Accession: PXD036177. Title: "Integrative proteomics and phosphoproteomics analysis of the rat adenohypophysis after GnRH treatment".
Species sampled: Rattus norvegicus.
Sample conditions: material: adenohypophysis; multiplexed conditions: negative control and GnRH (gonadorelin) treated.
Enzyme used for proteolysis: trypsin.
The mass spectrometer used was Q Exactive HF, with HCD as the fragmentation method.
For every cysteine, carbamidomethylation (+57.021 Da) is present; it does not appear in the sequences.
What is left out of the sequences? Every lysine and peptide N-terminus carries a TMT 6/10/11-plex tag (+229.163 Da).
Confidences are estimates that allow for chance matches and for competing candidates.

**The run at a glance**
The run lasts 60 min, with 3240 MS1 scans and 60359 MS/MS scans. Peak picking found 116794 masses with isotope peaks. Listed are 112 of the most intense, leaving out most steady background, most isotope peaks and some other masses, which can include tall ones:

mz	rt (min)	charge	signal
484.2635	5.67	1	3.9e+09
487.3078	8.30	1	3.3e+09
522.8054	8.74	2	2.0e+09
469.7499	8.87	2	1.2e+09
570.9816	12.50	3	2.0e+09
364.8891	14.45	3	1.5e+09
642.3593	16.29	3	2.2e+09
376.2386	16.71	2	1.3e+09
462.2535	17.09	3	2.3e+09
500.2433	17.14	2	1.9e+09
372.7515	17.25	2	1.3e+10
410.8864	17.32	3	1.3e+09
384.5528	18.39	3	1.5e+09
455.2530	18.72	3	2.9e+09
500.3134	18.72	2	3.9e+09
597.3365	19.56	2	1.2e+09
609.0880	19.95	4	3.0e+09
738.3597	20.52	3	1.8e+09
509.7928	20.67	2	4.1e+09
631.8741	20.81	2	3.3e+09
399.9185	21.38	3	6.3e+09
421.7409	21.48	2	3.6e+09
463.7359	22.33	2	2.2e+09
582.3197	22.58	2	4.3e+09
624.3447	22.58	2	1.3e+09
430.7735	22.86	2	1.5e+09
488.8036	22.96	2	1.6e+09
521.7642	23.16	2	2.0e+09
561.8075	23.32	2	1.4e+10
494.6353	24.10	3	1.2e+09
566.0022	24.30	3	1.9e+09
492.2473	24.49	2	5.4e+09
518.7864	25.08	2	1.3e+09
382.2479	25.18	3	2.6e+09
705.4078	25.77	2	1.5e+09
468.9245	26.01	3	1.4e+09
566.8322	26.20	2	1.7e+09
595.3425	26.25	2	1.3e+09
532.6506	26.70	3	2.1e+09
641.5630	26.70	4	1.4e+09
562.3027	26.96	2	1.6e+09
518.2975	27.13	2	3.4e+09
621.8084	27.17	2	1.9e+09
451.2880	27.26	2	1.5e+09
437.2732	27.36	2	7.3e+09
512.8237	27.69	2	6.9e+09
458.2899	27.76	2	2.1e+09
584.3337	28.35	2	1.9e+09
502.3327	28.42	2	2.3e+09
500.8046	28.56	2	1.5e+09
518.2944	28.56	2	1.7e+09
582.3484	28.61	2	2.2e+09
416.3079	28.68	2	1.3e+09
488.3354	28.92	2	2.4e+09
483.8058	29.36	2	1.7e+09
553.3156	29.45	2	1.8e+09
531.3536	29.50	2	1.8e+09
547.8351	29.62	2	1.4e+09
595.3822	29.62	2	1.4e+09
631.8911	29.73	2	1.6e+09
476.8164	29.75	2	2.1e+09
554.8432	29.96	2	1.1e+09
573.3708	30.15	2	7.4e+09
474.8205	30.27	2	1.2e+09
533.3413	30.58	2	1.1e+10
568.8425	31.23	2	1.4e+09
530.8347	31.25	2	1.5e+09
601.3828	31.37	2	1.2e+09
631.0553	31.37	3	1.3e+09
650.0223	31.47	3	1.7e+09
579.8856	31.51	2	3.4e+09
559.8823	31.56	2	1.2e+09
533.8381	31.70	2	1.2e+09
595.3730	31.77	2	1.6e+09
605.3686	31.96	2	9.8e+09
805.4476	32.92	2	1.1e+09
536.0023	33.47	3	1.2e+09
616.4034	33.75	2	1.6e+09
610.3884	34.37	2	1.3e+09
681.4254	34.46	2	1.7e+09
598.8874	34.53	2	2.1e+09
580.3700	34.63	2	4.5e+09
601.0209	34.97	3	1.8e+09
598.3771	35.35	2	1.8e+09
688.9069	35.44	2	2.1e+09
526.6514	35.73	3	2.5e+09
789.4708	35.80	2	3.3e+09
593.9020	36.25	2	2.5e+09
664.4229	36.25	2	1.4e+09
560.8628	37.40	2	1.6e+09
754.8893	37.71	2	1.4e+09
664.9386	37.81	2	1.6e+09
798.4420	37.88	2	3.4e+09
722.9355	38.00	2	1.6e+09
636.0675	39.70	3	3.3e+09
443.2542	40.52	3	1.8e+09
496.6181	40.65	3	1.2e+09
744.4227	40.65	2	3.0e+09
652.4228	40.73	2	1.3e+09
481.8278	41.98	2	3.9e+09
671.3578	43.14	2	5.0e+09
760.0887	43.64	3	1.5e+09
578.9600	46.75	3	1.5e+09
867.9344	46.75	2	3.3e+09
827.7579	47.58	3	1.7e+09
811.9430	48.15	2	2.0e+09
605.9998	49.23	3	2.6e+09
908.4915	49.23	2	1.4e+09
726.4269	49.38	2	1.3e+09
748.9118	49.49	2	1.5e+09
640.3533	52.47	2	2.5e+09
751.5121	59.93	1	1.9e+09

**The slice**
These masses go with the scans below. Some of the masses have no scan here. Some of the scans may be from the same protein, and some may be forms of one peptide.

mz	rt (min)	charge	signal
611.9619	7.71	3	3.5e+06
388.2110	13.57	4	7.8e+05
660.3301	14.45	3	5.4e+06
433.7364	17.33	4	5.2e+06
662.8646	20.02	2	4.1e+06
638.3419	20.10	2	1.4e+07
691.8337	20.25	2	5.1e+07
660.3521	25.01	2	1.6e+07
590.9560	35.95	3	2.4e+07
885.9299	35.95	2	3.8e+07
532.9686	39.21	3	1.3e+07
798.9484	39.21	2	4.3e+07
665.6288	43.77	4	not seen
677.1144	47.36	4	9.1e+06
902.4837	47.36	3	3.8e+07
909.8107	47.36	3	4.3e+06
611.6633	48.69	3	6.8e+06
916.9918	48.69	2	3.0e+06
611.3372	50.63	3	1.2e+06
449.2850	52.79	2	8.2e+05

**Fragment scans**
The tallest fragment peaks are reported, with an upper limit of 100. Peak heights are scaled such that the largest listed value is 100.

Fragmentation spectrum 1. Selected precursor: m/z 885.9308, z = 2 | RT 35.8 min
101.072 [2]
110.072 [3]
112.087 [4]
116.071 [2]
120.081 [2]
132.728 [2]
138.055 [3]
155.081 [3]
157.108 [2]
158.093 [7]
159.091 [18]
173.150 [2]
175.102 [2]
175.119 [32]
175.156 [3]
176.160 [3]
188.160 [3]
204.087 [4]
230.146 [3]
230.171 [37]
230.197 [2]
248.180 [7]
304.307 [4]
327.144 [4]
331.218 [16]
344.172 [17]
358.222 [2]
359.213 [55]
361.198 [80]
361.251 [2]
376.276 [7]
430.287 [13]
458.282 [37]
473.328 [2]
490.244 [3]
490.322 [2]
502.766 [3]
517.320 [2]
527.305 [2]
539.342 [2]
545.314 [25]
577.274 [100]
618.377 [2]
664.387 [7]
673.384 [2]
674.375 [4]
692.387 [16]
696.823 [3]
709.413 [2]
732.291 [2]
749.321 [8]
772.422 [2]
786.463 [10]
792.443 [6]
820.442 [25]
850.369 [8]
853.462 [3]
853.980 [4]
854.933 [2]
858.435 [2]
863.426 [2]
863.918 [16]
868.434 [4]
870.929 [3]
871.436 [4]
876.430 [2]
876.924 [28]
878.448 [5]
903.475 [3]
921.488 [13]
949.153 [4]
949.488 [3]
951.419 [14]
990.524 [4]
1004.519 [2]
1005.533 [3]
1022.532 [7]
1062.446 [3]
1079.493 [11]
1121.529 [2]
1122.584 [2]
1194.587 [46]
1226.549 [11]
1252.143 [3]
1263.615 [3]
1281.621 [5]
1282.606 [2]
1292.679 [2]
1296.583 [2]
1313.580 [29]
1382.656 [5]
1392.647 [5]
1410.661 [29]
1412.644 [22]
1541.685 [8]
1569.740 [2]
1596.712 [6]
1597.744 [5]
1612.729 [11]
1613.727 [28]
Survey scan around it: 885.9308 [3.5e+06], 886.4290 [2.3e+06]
ID: EVSFQTTGDSEWR (0.99)
From: Complement component 1 Q subcomponent-binding protein, mitochondrial (C1qbp, O35796)
Peaks accounted for: 101.072 = imm Q, 112.087 = imm R-NH3, 120.081 = imm F, 157.108 = y1-H2O, 158.093 = y1-NH3, 159.091 = imm W, 175.119 = y1, 230.171 = cleaved tag, 331.218 = a1, 344.172 = y2-NH3, 359.213 = b1, 361.198 = y2, 430.287 = a2, 458.282 = b2, 490.244 = y3, 517.320 = a3, 527.305 = b3-H2O, 545.314 = b3, 577.274 = y4, 664.387 = a4, 674.375 = b4-H2O, 692.387 = b4, 732.291 = y6-NH3, 749.321 = y6, 792.443 = a5, 820.442 = b5, 850.369 = y7, 876.924 = parent-H2O²⁺, 903.475 = b6-H2O, 921.488 = b6, 951.419 = y8, 1004.519 = b7-H2O, 1022.532 = b7, 1062.446 = y9-NH3, 1194.587 = b9, 1226.549 = y10, 1263.615 = b10-H2O, 1281.621 = b10, 1313.580 = y11, 1392.647 = b11-H2O, 1410.661 = b11, 1412.644 = y12

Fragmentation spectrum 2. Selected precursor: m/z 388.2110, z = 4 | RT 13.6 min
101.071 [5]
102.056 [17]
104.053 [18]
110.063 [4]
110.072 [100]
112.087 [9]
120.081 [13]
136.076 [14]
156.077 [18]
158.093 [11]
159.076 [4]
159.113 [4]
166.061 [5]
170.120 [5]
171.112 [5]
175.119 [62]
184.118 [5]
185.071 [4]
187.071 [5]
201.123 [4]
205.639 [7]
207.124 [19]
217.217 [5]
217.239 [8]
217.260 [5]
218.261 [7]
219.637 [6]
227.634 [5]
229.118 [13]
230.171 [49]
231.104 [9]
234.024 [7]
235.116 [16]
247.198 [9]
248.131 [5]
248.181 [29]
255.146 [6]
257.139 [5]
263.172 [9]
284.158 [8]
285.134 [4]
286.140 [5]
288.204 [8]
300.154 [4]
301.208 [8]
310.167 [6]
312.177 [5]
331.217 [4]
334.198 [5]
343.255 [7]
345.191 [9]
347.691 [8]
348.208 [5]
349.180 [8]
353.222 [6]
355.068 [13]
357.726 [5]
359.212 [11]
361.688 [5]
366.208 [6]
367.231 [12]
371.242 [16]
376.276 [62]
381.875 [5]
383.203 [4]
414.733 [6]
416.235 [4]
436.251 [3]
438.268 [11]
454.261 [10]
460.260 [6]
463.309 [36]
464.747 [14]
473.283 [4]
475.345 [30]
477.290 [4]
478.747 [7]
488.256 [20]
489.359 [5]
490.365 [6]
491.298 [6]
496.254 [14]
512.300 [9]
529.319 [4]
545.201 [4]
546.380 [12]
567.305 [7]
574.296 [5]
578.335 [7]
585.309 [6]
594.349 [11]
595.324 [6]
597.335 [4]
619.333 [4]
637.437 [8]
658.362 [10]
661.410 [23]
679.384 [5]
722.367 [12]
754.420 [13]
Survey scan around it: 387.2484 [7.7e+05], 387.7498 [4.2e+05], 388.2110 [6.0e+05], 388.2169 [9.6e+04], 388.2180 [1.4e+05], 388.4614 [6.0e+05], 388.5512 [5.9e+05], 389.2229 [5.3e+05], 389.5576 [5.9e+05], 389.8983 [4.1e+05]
ID: EEPHPHMSK (0.99)
From: Pleckstrin homology domain containing A7 (Plekha7, A0A8I6A1V7)
Peaks accounted for: 102.056 = imm E, 104.053 = imm M, 110.072 = imm H, 230.171 = cleaved tag, 331.217 = a1, 359.212 = b1, 361.688 = b4²⁺, 366.208 = y4²⁺, 376.276 = y1, 414.733 = y5²⁺, 460.260 = a2, 463.309 = y2, 478.747 = b6²⁺, 488.256 = b2, 567.305 = b3-H2O, 585.309 = b3, 594.349 = y3, 722.367 = b4

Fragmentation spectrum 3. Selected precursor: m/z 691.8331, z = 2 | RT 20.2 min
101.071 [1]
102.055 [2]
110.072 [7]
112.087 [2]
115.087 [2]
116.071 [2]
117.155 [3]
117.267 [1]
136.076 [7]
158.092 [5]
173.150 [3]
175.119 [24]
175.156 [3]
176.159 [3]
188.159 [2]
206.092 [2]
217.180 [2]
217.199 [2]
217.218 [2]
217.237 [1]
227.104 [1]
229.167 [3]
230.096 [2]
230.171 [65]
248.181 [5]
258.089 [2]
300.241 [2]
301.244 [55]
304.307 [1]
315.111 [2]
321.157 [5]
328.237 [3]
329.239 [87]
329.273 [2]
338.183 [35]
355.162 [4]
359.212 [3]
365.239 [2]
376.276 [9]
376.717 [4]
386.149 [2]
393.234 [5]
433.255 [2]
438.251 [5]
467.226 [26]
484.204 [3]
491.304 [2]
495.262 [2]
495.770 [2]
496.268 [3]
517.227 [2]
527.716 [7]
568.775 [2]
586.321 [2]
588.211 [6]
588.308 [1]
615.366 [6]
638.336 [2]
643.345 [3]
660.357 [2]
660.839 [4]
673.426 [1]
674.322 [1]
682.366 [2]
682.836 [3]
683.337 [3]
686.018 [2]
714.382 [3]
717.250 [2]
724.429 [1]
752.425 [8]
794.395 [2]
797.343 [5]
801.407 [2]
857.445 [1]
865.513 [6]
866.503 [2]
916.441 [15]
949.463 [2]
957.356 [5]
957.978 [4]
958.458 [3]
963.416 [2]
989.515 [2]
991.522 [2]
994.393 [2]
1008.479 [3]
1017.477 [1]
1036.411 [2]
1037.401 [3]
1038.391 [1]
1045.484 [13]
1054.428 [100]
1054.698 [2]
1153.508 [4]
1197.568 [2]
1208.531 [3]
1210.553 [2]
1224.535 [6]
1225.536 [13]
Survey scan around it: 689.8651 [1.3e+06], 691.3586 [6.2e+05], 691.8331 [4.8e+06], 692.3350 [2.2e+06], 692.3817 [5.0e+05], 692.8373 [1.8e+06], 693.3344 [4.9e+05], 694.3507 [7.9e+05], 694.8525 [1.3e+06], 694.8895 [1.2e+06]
ID: VPCGASDEYR (0.99)
From: AP-3 complex subunit beta (Ap3b2, A0ABK0LE23)
Peaks accounted for: 102.055 = imm E, 112.087 = imm R-NH3, 136.076 = imm Y, 158.092 = y1-NH3, 175.119 = y1, 230.096 = PC-CO internal, 230.171 = cleaved tag, 258.089 = PC internal, 301.244 = a1, 315.111 = PCG internal, 321.157 = y2-NH3, 329.239 = b1, 338.183 = y2, 386.149 = PCGA internal, 467.226 = y3, 527.716 = y9²⁺, 586.321 = b3, 588.211 = PCGASD internal, 643.345 = b4, 714.382 = b5, 797.343 = y7, 801.407 = b6, 916.441 = b7, 1036.411 = y9-H2O, 1037.401 = y9-NH3, 1045.484 = b8, 1054.428 = y9

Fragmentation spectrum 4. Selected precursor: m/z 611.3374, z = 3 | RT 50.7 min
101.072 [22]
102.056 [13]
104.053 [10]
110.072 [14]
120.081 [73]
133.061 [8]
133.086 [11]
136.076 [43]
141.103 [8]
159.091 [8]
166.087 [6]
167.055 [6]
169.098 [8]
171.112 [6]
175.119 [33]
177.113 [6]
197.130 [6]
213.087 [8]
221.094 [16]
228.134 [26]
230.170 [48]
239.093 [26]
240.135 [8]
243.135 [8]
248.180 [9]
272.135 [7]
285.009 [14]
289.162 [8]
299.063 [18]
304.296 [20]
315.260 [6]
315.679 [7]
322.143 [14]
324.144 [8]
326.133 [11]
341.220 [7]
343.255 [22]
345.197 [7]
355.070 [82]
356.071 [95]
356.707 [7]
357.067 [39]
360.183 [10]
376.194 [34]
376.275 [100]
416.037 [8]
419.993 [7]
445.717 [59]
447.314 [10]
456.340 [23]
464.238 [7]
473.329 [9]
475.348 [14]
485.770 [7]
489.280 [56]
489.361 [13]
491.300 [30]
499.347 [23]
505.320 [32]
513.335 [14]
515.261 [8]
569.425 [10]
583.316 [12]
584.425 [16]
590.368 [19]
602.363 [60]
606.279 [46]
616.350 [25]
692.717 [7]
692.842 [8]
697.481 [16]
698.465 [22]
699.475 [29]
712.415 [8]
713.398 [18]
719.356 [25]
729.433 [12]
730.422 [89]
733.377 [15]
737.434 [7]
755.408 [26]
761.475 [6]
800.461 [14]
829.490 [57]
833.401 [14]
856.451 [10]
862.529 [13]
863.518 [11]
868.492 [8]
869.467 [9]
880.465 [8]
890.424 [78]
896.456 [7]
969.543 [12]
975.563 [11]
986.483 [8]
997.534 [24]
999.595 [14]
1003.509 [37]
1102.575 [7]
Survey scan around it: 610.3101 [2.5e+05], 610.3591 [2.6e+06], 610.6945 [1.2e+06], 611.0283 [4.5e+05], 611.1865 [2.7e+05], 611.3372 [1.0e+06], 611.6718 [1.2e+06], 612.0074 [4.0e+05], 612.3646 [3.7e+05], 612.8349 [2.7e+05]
ID: DTCLNGLVQLLSNR (0.99)
From: AP-3 complex subunit beta (Ap3b2, A0ABK0LE23)
Peaks accounted for: 101.072 = imm Q, 175.119 = y1, 230.170 = cleaved tag, 272.135 = y2-NH3, 289.162 = y2, 341.220 = LVQ internal, 345.197 = b1, 356.707 = y6-H2O²⁺, 376.194 = y3, 489.280 = y4, 491.300 = y9-H2O²⁺, 602.363 = y5, 606.279 = b3, 712.415 = y6-H2O, 713.398 = y6-NH3, 719.356 = b4, 730.422 = y6, 829.490 = y7, 833.401 = b5, 890.424 = b6, 986.483 = b7-NH3, 999.595 = y9, 1003.509 = b7, 1102.575 = b8

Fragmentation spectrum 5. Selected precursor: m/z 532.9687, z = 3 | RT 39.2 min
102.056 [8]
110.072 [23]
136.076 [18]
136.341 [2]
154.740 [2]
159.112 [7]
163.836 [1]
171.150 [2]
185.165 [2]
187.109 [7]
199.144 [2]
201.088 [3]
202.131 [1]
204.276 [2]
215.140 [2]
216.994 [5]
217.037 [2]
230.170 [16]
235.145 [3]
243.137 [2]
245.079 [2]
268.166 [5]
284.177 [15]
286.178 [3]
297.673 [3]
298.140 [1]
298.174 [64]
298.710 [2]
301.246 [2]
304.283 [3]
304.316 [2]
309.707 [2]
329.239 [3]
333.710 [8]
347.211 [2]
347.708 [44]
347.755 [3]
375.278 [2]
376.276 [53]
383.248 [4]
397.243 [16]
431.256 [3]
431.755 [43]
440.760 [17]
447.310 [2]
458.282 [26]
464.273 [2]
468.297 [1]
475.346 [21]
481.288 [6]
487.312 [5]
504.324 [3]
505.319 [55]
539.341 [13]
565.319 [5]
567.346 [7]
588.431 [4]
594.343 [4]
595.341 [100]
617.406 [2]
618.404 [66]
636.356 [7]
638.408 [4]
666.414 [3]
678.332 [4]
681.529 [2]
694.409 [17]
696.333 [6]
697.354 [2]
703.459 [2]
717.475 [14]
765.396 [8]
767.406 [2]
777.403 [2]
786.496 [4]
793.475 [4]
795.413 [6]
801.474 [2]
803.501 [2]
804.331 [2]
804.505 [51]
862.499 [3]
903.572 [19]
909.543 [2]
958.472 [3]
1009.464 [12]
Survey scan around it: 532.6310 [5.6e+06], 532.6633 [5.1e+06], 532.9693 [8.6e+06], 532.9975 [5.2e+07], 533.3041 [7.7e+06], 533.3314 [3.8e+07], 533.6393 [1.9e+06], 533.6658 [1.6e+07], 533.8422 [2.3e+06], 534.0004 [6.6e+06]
ID: SFTAEEDIVK (0.90)
From: AP-3 complex subunit beta (Ap3b2, A0ABK0LE23)
Peaks accounted for: 102.056 = imm E, 230.170 = cleaved tag, 376.276 = y1, 464.273 = b2, 475.346 = y2, 565.319 = b3, 588.431 = y3, 636.356 = b4, 703.459 = y4, 765.396 = b5, 1009.464 = b7
Probable co-eluting peptide: VEHVVSVLEK (3+), giving 458.282 = b2, 505.319 = y2, 595.341 = b3, 618.404 = y3, 694.409 = b4, 717.475 = y4, 793.475 = b5, 804.505 = y5, 903.572 = y6

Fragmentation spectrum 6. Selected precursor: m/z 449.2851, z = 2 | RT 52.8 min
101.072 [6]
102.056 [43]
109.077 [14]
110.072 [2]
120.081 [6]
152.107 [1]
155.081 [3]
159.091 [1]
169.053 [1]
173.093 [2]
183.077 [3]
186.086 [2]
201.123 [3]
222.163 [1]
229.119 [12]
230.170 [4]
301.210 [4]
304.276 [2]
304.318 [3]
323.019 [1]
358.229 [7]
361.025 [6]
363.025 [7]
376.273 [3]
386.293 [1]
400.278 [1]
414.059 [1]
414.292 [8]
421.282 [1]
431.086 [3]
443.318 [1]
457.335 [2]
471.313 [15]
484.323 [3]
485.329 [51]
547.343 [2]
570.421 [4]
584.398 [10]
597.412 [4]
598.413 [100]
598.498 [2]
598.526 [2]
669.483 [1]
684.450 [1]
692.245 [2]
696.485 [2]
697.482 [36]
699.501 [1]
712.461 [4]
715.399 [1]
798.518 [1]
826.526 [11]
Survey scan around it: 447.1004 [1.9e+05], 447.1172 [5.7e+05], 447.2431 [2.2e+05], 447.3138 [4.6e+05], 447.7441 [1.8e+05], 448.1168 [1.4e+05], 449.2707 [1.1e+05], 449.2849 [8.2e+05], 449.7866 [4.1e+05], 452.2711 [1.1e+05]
ID: no confident match

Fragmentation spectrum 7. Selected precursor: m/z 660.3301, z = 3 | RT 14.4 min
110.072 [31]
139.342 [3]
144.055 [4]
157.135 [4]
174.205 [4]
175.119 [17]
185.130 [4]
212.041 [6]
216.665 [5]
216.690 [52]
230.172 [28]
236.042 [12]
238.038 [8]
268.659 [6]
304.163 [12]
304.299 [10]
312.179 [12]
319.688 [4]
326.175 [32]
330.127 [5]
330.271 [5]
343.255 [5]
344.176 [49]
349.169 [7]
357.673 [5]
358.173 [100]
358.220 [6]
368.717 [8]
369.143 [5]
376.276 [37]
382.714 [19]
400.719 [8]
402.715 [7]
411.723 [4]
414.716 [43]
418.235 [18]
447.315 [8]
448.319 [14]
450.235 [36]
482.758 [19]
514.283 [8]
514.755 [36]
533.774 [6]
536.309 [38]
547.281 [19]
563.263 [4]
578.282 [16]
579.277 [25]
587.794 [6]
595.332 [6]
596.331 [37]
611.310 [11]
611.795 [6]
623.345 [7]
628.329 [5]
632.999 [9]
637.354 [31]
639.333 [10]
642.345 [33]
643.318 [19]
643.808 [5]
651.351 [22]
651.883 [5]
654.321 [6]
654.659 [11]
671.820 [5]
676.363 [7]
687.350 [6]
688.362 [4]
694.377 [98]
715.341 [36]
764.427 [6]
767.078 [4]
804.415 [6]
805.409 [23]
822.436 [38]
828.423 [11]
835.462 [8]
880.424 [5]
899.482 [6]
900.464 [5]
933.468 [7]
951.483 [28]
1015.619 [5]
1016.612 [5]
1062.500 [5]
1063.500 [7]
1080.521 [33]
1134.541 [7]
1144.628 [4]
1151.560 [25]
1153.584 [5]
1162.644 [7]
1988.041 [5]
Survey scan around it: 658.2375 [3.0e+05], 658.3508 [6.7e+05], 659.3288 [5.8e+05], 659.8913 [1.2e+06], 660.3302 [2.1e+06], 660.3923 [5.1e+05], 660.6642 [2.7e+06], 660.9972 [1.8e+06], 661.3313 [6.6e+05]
ID: M(+15.99)GGSHLAEEQGTCK (0.99)
From: Longevity assurance homolog 5 (S. cerevisiae) (Predicted), isoform CRA_a (Cers5, A6KCH5)
Peaks accounted for: 110.072 = imm H, 157.135 = LA-CO internal, 185.130 = LA internal, 230.172 = cleaved tag, 268.659 = y2²⁺, 349.169 = b5-H2O²⁺, 358.173 = b5²⁺, 376.276 = y1, 402.715 = y5-H2O²⁺, 411.723 = y5²⁺, 414.716 = b6²⁺, 450.235 = b7²⁺, 514.283 = b4-CH4SO, 514.755 = b8²⁺, 536.309 = y2, 578.282 = b4, 579.277 = b9²⁺, 637.354 = y3, 654.321 = parent-H2O³⁺, 654.659 = parent-NH3³⁺, 671.820 = b11²⁺, 676.363 = y4-H2O, 687.350 = a5, 694.377 = y4, 715.341 = b5, 764.427 = b6-CH4SO, 805.409 = y5-NH3, 822.436 = y5, 828.423 = b6, 835.462 = b7-CH4SO, 933.468 = y6-H2O, 951.483 = y6, 1062.500 = y7-H2O, 1063.500 = y7-NH3, 1080.521 = y7, 1134.541 = y8-NH3, 1151.560 = y8

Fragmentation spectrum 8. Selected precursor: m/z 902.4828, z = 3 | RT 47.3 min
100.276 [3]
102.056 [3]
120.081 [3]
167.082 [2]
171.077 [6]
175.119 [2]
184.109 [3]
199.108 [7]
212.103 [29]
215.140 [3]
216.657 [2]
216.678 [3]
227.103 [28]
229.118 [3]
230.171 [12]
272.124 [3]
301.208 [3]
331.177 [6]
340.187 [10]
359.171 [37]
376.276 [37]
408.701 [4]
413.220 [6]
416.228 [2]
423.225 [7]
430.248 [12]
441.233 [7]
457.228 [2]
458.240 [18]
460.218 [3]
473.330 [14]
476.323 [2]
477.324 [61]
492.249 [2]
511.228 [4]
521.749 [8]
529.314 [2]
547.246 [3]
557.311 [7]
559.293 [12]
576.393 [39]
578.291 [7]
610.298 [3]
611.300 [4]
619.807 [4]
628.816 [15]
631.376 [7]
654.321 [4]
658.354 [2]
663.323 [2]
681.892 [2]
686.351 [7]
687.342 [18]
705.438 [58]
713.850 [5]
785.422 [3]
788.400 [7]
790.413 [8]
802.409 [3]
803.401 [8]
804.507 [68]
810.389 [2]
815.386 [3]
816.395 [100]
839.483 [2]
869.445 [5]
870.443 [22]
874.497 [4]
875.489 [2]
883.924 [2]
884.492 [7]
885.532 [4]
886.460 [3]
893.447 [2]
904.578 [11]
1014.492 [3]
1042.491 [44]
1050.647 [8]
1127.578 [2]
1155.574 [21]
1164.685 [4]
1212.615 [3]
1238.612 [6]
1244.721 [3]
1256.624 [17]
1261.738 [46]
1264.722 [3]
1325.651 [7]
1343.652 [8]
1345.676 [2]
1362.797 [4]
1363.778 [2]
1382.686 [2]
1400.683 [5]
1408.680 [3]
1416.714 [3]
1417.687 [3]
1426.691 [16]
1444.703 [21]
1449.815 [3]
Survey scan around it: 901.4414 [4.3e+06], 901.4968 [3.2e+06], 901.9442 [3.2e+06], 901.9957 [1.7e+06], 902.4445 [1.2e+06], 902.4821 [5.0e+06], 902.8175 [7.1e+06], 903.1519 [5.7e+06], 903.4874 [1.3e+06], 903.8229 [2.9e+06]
ID: AEEQEPELTSTPNFVVEVTK (0.99)
From: Complement component 1 Q subcomponent-binding protein, mitochondrial (C1qbp, O35796)
Peaks accounted for: 102.056 = imm E, 120.081 = imm F, 184.109 = PN-CO internal, 199.108 = TP internal, 212.103 = PN internal, 215.140 = LT internal, 227.103 = EP internal, 229.118 = VE internal, 230.171 = cleaved tag, 301.208 = b1, 340.187 = PEL internal, 359.171 = PNF internal, 376.276 = y1, 430.248 = b2, 441.233 = PELT internal, 458.240 = PNFV internal, 460.218 = TPNF internal, 477.324 = y2, 557.311 = PNFVV internal, 559.293 = b3, 576.393 = y3, 631.376 = y9²⁺, 681.892 = y10²⁺, 686.351 = PNFVVE internal, 705.438 = y4, 788.400 = a5, 804.507 = y5, 816.395 = b5, 1014.492 = a7, 1042.491 = b7, 1050.647 = y7, 1127.578 = a8, 1155.574 = b8, 1164.685 = y8, 1238.612 = b9-H2O, 1244.721 = y9-NH3, 1256.624 = b9, 1261.738 = y9, 1325.651 = b10-H2O, 1343.652 = b10, 1362.797 = y10, 1416.714 = a11, 1426.691 = b11-H2O, 1444.703 = b11, 1449.815 = y11

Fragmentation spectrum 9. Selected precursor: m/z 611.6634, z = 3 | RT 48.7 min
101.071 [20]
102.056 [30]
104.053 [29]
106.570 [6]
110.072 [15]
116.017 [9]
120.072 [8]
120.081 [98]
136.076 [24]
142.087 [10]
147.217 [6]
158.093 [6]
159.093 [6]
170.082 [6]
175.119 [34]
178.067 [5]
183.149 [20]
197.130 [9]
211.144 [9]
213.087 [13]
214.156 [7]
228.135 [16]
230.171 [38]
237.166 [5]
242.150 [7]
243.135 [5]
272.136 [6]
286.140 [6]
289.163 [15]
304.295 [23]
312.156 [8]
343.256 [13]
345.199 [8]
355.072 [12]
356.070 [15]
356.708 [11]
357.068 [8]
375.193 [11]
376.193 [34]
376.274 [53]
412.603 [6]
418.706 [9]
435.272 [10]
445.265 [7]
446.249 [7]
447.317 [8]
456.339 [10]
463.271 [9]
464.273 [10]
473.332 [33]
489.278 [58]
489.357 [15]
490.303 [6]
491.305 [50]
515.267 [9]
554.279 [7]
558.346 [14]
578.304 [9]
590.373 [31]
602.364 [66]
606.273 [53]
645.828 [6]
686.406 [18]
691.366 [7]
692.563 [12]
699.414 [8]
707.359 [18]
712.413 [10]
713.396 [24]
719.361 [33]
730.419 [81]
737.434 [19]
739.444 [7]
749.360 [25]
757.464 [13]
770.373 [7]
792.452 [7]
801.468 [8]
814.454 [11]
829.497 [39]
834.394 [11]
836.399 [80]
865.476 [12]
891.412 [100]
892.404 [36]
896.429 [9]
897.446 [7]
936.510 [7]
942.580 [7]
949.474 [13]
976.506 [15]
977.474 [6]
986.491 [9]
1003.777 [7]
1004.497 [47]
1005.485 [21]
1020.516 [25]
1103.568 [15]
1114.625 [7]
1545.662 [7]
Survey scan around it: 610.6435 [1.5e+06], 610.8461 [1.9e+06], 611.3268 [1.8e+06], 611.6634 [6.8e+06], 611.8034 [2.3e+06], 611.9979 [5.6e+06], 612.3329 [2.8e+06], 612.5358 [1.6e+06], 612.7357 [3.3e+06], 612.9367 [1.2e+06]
Against scan 4, this peptide measures about 0.98 Da heavier. The peaks in common include that scan's b4, y1, y2, y3, y4, y5, y6 and y7. Moved by the same mass: that scan's b5 to 834.394, b6 to 891.412, b7 to 1004.497, b8 to 1103.568.
ID: DTCLN(+0.98)GLVQLLSNR (0.99)
From: AP-3 complex subunit beta (Ap3b2, A0ABK0LE23)
Peaks accounted for: 101.071 = imm Q, 158.093 = y1-NH3, 175.119 = y1, 230.171 = cleaved tag, 272.136 = y2-NH3, 286.140 = LN(+0.98)G internal, 289.163 = y2, 345.199 = b1, 356.708 = y6-H2O²⁺, 376.193 = y3, 446.249 = b2, 463.271 = y8-NH3²⁺, 489.278 = y4, 491.305 = y9-H2O²⁺, 602.364 = y5, 606.273 = b3, 691.366 = a4, 712.413 = y6-H2O, 713.396 = y6-NH3, 719.361 = b4, 730.419 = y6, 829.497 = y7, 834.394 = b5, 891.412 = b6, 942.580 = y8, 976.506 = a7, 986.491 = b7-H2O, 1004.497 = b7, 1103.568 = b8, 1114.625 = y10

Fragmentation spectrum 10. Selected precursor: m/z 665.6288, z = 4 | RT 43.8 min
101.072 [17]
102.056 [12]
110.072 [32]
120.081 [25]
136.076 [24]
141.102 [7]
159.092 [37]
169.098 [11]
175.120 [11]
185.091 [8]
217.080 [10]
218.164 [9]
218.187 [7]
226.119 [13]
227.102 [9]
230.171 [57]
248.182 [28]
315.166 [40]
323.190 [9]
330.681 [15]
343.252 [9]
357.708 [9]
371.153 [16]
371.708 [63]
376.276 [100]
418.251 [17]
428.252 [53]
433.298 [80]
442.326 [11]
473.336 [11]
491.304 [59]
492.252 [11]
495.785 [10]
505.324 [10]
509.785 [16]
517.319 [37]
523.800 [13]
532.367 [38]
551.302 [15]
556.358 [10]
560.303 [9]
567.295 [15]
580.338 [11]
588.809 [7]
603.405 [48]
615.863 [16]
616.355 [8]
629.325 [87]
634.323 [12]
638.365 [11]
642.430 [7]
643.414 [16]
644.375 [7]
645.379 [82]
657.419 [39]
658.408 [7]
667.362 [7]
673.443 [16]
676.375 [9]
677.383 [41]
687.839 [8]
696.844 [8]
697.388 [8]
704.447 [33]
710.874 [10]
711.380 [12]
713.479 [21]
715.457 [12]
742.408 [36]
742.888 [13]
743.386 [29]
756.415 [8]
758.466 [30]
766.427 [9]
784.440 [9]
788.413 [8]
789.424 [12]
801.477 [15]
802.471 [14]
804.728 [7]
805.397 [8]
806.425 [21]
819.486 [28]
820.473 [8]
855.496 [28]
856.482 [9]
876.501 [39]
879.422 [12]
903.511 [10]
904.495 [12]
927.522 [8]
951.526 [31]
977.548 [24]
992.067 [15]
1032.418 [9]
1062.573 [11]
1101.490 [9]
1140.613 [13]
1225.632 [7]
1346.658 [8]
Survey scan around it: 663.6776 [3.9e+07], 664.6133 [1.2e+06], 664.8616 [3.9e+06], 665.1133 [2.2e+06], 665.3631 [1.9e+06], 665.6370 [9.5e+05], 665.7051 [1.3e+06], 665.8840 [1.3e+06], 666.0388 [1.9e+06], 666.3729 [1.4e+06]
ID: STVQLPTKPLNSEEWDK (0.99)
From: Mitochondrial ribonuclease P catalytic subunit (Prorp, B5DF07)
Peaks accounted for: 101.072 = imm Q, 102.056 = imm E, 159.092 = imm W, 230.171 = cleaved tag, 315.166 = LNS internal, 330.681 = y3-NH3²⁺, 376.276 = y1, 418.251 = b2, 491.304 = y2, 517.319 = b3, 645.379 = b4, 657.419 = b8²⁺, 677.383 = y3, 758.466 = b5, 788.413 = y4-H2O, 806.425 = y4, 951.526 = y12²⁺, 992.067 = b14²⁺

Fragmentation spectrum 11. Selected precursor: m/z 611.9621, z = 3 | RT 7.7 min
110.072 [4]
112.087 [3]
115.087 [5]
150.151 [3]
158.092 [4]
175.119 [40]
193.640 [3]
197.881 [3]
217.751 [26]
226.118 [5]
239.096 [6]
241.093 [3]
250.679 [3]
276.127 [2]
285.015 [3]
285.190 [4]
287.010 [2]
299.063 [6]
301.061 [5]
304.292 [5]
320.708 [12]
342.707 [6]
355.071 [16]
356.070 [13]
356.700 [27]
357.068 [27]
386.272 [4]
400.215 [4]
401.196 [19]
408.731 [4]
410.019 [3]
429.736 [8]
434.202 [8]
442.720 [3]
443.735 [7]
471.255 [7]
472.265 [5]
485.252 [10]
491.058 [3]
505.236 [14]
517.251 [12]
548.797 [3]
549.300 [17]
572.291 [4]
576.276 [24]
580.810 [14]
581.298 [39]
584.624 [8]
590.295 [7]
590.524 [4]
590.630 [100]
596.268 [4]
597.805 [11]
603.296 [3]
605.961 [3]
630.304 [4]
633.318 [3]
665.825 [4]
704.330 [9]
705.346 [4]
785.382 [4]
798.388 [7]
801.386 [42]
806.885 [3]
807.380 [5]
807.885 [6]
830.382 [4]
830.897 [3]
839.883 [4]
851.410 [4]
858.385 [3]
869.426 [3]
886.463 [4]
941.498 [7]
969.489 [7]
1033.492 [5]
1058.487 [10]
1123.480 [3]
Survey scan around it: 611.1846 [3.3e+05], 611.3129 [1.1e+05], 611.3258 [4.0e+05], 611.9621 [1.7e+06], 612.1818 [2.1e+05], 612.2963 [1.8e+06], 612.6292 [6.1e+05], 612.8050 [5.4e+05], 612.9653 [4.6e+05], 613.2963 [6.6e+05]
ID: RPNDSSM(+15.99)PQAASGDR (0.99)
From: Nuclear receptor coactivator (Ncoa2, F1MA61)
Peaks accounted for: 112.087 = imm R-NH3, 158.092 = y1-NH3, 175.119 = y1, 193.640 = b1²⁺, 356.700 = b4²⁺, 386.272 = b1, 400.215 = b5²⁺, 401.196 = y8²⁺, 434.202 = y4, 443.735 = b6²⁺, 505.236 = y5, 517.251 = b7²⁺, 576.276 = y6, 590.630 = parent-CH4SO³⁺, 605.961 = parent-H2O³⁺, 704.330 = y7, 801.386 = y8, 830.382 = b14²⁺, 869.426 = b6-NH3, 886.463 = b6, 1033.492 = b7, 1058.487 = y11-CH4SO

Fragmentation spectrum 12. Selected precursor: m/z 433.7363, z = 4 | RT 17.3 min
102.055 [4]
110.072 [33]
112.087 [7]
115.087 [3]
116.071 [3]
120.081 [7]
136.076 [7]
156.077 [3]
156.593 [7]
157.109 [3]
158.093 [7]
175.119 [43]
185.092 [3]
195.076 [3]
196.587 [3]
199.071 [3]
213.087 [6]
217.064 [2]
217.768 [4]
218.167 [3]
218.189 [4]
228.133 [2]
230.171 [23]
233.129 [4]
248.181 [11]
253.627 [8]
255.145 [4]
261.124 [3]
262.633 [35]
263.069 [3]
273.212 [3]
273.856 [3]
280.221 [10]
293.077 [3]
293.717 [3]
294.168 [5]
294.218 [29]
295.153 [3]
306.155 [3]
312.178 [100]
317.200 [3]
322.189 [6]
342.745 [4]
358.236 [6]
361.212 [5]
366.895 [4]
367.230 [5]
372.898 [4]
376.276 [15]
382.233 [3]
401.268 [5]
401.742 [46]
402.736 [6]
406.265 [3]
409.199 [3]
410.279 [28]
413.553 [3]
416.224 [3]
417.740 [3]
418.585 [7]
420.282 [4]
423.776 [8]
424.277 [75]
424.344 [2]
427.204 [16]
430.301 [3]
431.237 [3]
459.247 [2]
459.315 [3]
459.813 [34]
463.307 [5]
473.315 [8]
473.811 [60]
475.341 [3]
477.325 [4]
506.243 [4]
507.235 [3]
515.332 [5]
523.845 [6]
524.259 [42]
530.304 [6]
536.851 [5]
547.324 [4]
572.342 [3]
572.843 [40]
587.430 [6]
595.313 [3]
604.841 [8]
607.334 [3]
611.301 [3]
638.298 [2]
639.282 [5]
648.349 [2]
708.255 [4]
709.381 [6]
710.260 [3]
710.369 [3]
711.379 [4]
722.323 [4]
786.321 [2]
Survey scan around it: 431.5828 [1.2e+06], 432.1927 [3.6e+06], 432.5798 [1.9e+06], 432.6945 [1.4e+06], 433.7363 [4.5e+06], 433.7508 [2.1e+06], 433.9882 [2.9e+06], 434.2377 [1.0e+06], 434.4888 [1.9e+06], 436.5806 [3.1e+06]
ID: KPYVM(+15.99)DPDHR (0.99)
From: AP-3 complex subunit beta (Ap3b2, A0ABK0LE23)
Peaks accounted for: 110.072 = imm H, 112.087 = imm R-NH3, 136.076 = imm Y, 156.593 = y2²⁺, 157.109 = y1-H2O, 158.093 = y1-NH3, 175.119 = y1, 185.092 = DP-CO internal, 213.087 = DP internal, 230.171 = cleaved tag, 233.129 = PY-CO internal, 253.627 = y4-H2O²⁺, 261.124 = PY internal, 262.633 = y4²⁺, 263.069 = M(+15.99)D internal, 294.168 = y2-H2O, 294.218 = b1²⁺, 295.153 = y2-NH3, 312.178 = y2, 342.745 = b2²⁺, 409.199 = y3-H2O, 417.740 = parent-CH4SO⁴⁺, 424.277 = b3²⁺, 427.204 = y3, 473.811 = b4²⁺, 506.243 = y4-H2O, 507.235 = y4-NH3, 524.259 = y4, 547.324 = b5²⁺, 587.430 = b1, 604.841 = b6²⁺, 639.282 = y5, 722.323 = y6-CH4SO, 786.321 = y6

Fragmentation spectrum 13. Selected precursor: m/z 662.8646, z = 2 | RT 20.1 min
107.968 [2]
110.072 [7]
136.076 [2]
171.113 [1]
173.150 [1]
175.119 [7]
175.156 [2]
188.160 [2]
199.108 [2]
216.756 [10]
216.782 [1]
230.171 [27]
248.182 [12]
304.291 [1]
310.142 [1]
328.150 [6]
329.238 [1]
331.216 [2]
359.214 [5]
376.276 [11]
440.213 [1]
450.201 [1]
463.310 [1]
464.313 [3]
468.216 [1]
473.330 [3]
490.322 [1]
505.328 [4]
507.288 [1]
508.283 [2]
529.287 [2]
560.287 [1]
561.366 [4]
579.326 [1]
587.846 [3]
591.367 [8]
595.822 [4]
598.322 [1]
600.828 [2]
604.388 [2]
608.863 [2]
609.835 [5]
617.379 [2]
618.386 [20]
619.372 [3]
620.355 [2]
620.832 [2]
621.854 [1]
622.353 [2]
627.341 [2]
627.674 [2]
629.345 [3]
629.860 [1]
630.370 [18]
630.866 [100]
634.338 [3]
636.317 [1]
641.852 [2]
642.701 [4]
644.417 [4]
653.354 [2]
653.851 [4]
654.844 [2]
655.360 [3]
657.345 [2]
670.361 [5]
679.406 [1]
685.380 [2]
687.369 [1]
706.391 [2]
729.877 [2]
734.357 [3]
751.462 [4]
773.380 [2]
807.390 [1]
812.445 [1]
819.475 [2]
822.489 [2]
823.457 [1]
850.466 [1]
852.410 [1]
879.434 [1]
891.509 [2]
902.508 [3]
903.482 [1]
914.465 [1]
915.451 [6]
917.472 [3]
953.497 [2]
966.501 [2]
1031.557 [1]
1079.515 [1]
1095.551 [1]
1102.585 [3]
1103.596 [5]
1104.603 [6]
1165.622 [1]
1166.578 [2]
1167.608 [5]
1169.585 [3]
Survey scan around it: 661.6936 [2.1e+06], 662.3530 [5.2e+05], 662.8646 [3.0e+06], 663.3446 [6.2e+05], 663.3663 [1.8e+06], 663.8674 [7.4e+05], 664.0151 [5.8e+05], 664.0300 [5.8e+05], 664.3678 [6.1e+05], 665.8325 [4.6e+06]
ID: EM(+15.99)LDTNK (0.90)
From: AP-3 complex subunit beta (Ap3b2, A0ABK0LE23)
Peaks accounted for: 230.171 = cleaved tag, 331.216 = a1, 359.214 = b1, 376.276 = y1, 490.322 = y2, 591.367 = y3, 630.866 = parent-CH4SO²⁺, 653.851 = parent-H2O²⁺, 670.361 = b4-CH4SO, 706.391 = y4, 734.357 = b4, 819.475 = y5, 902.508 = y6-CH4SO, 966.501 = y6

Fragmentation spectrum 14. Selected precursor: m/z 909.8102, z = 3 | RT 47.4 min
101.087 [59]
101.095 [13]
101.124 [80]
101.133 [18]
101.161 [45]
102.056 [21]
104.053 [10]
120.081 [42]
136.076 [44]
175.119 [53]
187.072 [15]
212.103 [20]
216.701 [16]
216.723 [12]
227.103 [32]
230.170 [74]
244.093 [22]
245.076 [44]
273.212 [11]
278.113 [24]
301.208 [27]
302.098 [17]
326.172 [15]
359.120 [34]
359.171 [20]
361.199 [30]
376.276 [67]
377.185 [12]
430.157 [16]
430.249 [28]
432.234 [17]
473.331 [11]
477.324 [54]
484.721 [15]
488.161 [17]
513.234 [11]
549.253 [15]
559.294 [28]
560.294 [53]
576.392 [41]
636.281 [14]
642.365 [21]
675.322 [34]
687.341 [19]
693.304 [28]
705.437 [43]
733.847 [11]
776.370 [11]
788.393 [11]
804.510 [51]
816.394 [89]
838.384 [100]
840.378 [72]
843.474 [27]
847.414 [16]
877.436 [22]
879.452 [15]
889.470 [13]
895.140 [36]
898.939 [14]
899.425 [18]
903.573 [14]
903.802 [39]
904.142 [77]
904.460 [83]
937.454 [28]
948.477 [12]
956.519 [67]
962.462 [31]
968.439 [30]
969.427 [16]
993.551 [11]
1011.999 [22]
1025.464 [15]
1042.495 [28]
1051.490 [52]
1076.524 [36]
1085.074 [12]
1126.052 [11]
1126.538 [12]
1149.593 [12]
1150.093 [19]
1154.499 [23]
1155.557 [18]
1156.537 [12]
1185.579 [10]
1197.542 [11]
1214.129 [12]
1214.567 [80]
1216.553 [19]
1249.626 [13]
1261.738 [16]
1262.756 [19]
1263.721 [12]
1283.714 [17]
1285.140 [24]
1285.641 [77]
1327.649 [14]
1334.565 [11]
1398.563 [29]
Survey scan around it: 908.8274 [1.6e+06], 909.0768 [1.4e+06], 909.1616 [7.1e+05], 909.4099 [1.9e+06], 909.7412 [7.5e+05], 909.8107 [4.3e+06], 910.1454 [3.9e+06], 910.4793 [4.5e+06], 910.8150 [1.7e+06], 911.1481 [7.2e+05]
ID: no peptide assigned

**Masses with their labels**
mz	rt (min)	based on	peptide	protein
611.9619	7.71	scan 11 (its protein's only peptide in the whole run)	RPNDSSM(+15.99)PQAASGDR	Ncoa2 (rests on one peptide)
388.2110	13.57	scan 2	EEPHPHMSK	Plekha7
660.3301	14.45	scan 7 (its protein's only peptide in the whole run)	M(+15.99)GGSHLAEEQGTCK	Cers5 (rests on one peptide)
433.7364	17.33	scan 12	KPYVM(+15.99)DPDHR	Ap3b2
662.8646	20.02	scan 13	EM(+15.99)LDTNK	Ap3b2
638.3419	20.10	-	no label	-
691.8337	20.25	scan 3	VPCGASDEYR	Ap3b2
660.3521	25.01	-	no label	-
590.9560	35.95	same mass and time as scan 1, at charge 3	EVSFQTTGDSEWR	C1qbp
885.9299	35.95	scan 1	EVSFQTTGDSEWR	C1qbp
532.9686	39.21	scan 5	SFTAEEDIVK	Ap3b2
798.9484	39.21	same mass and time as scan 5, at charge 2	SFTAEEDIVK	Ap3b2
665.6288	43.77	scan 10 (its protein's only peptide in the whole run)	STVQLPTKPLNSEEWDK	Prorp (rests on one peptide)
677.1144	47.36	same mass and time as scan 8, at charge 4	AEEQEPELTSTPNFVVEVTK	C1qbp
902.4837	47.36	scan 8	AEEQEPELTSTPNFVVEVTK	C1qbp
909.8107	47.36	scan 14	no label	-
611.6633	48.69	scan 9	DTCLN(+0.98)GLVQLLSNR	Ap3b2
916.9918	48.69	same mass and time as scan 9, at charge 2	DTCLN(+0.98)GLVQLLSNR	Ap3b2
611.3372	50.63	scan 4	DTCLNGLVQLLSNR	Ap3b2
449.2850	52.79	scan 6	no label	-

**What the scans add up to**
- Scans 1 and 8: 2 peptides of Complement component 1 Q subcomponent-binding protein, mitochondrial (C1qbp, O35796). These scans cover residues 153-172 and 205-217 of its 279 residues.
- Scans 3, 4, 5, 9, 12 and 13: 5 peptides of AP-3 complex subunit beta (Ap3b2, A0ABK0LE23). These scans cover residues 87-93, 337-346, 488-501, 572-581 and 1067-1076 of its 1125 residues.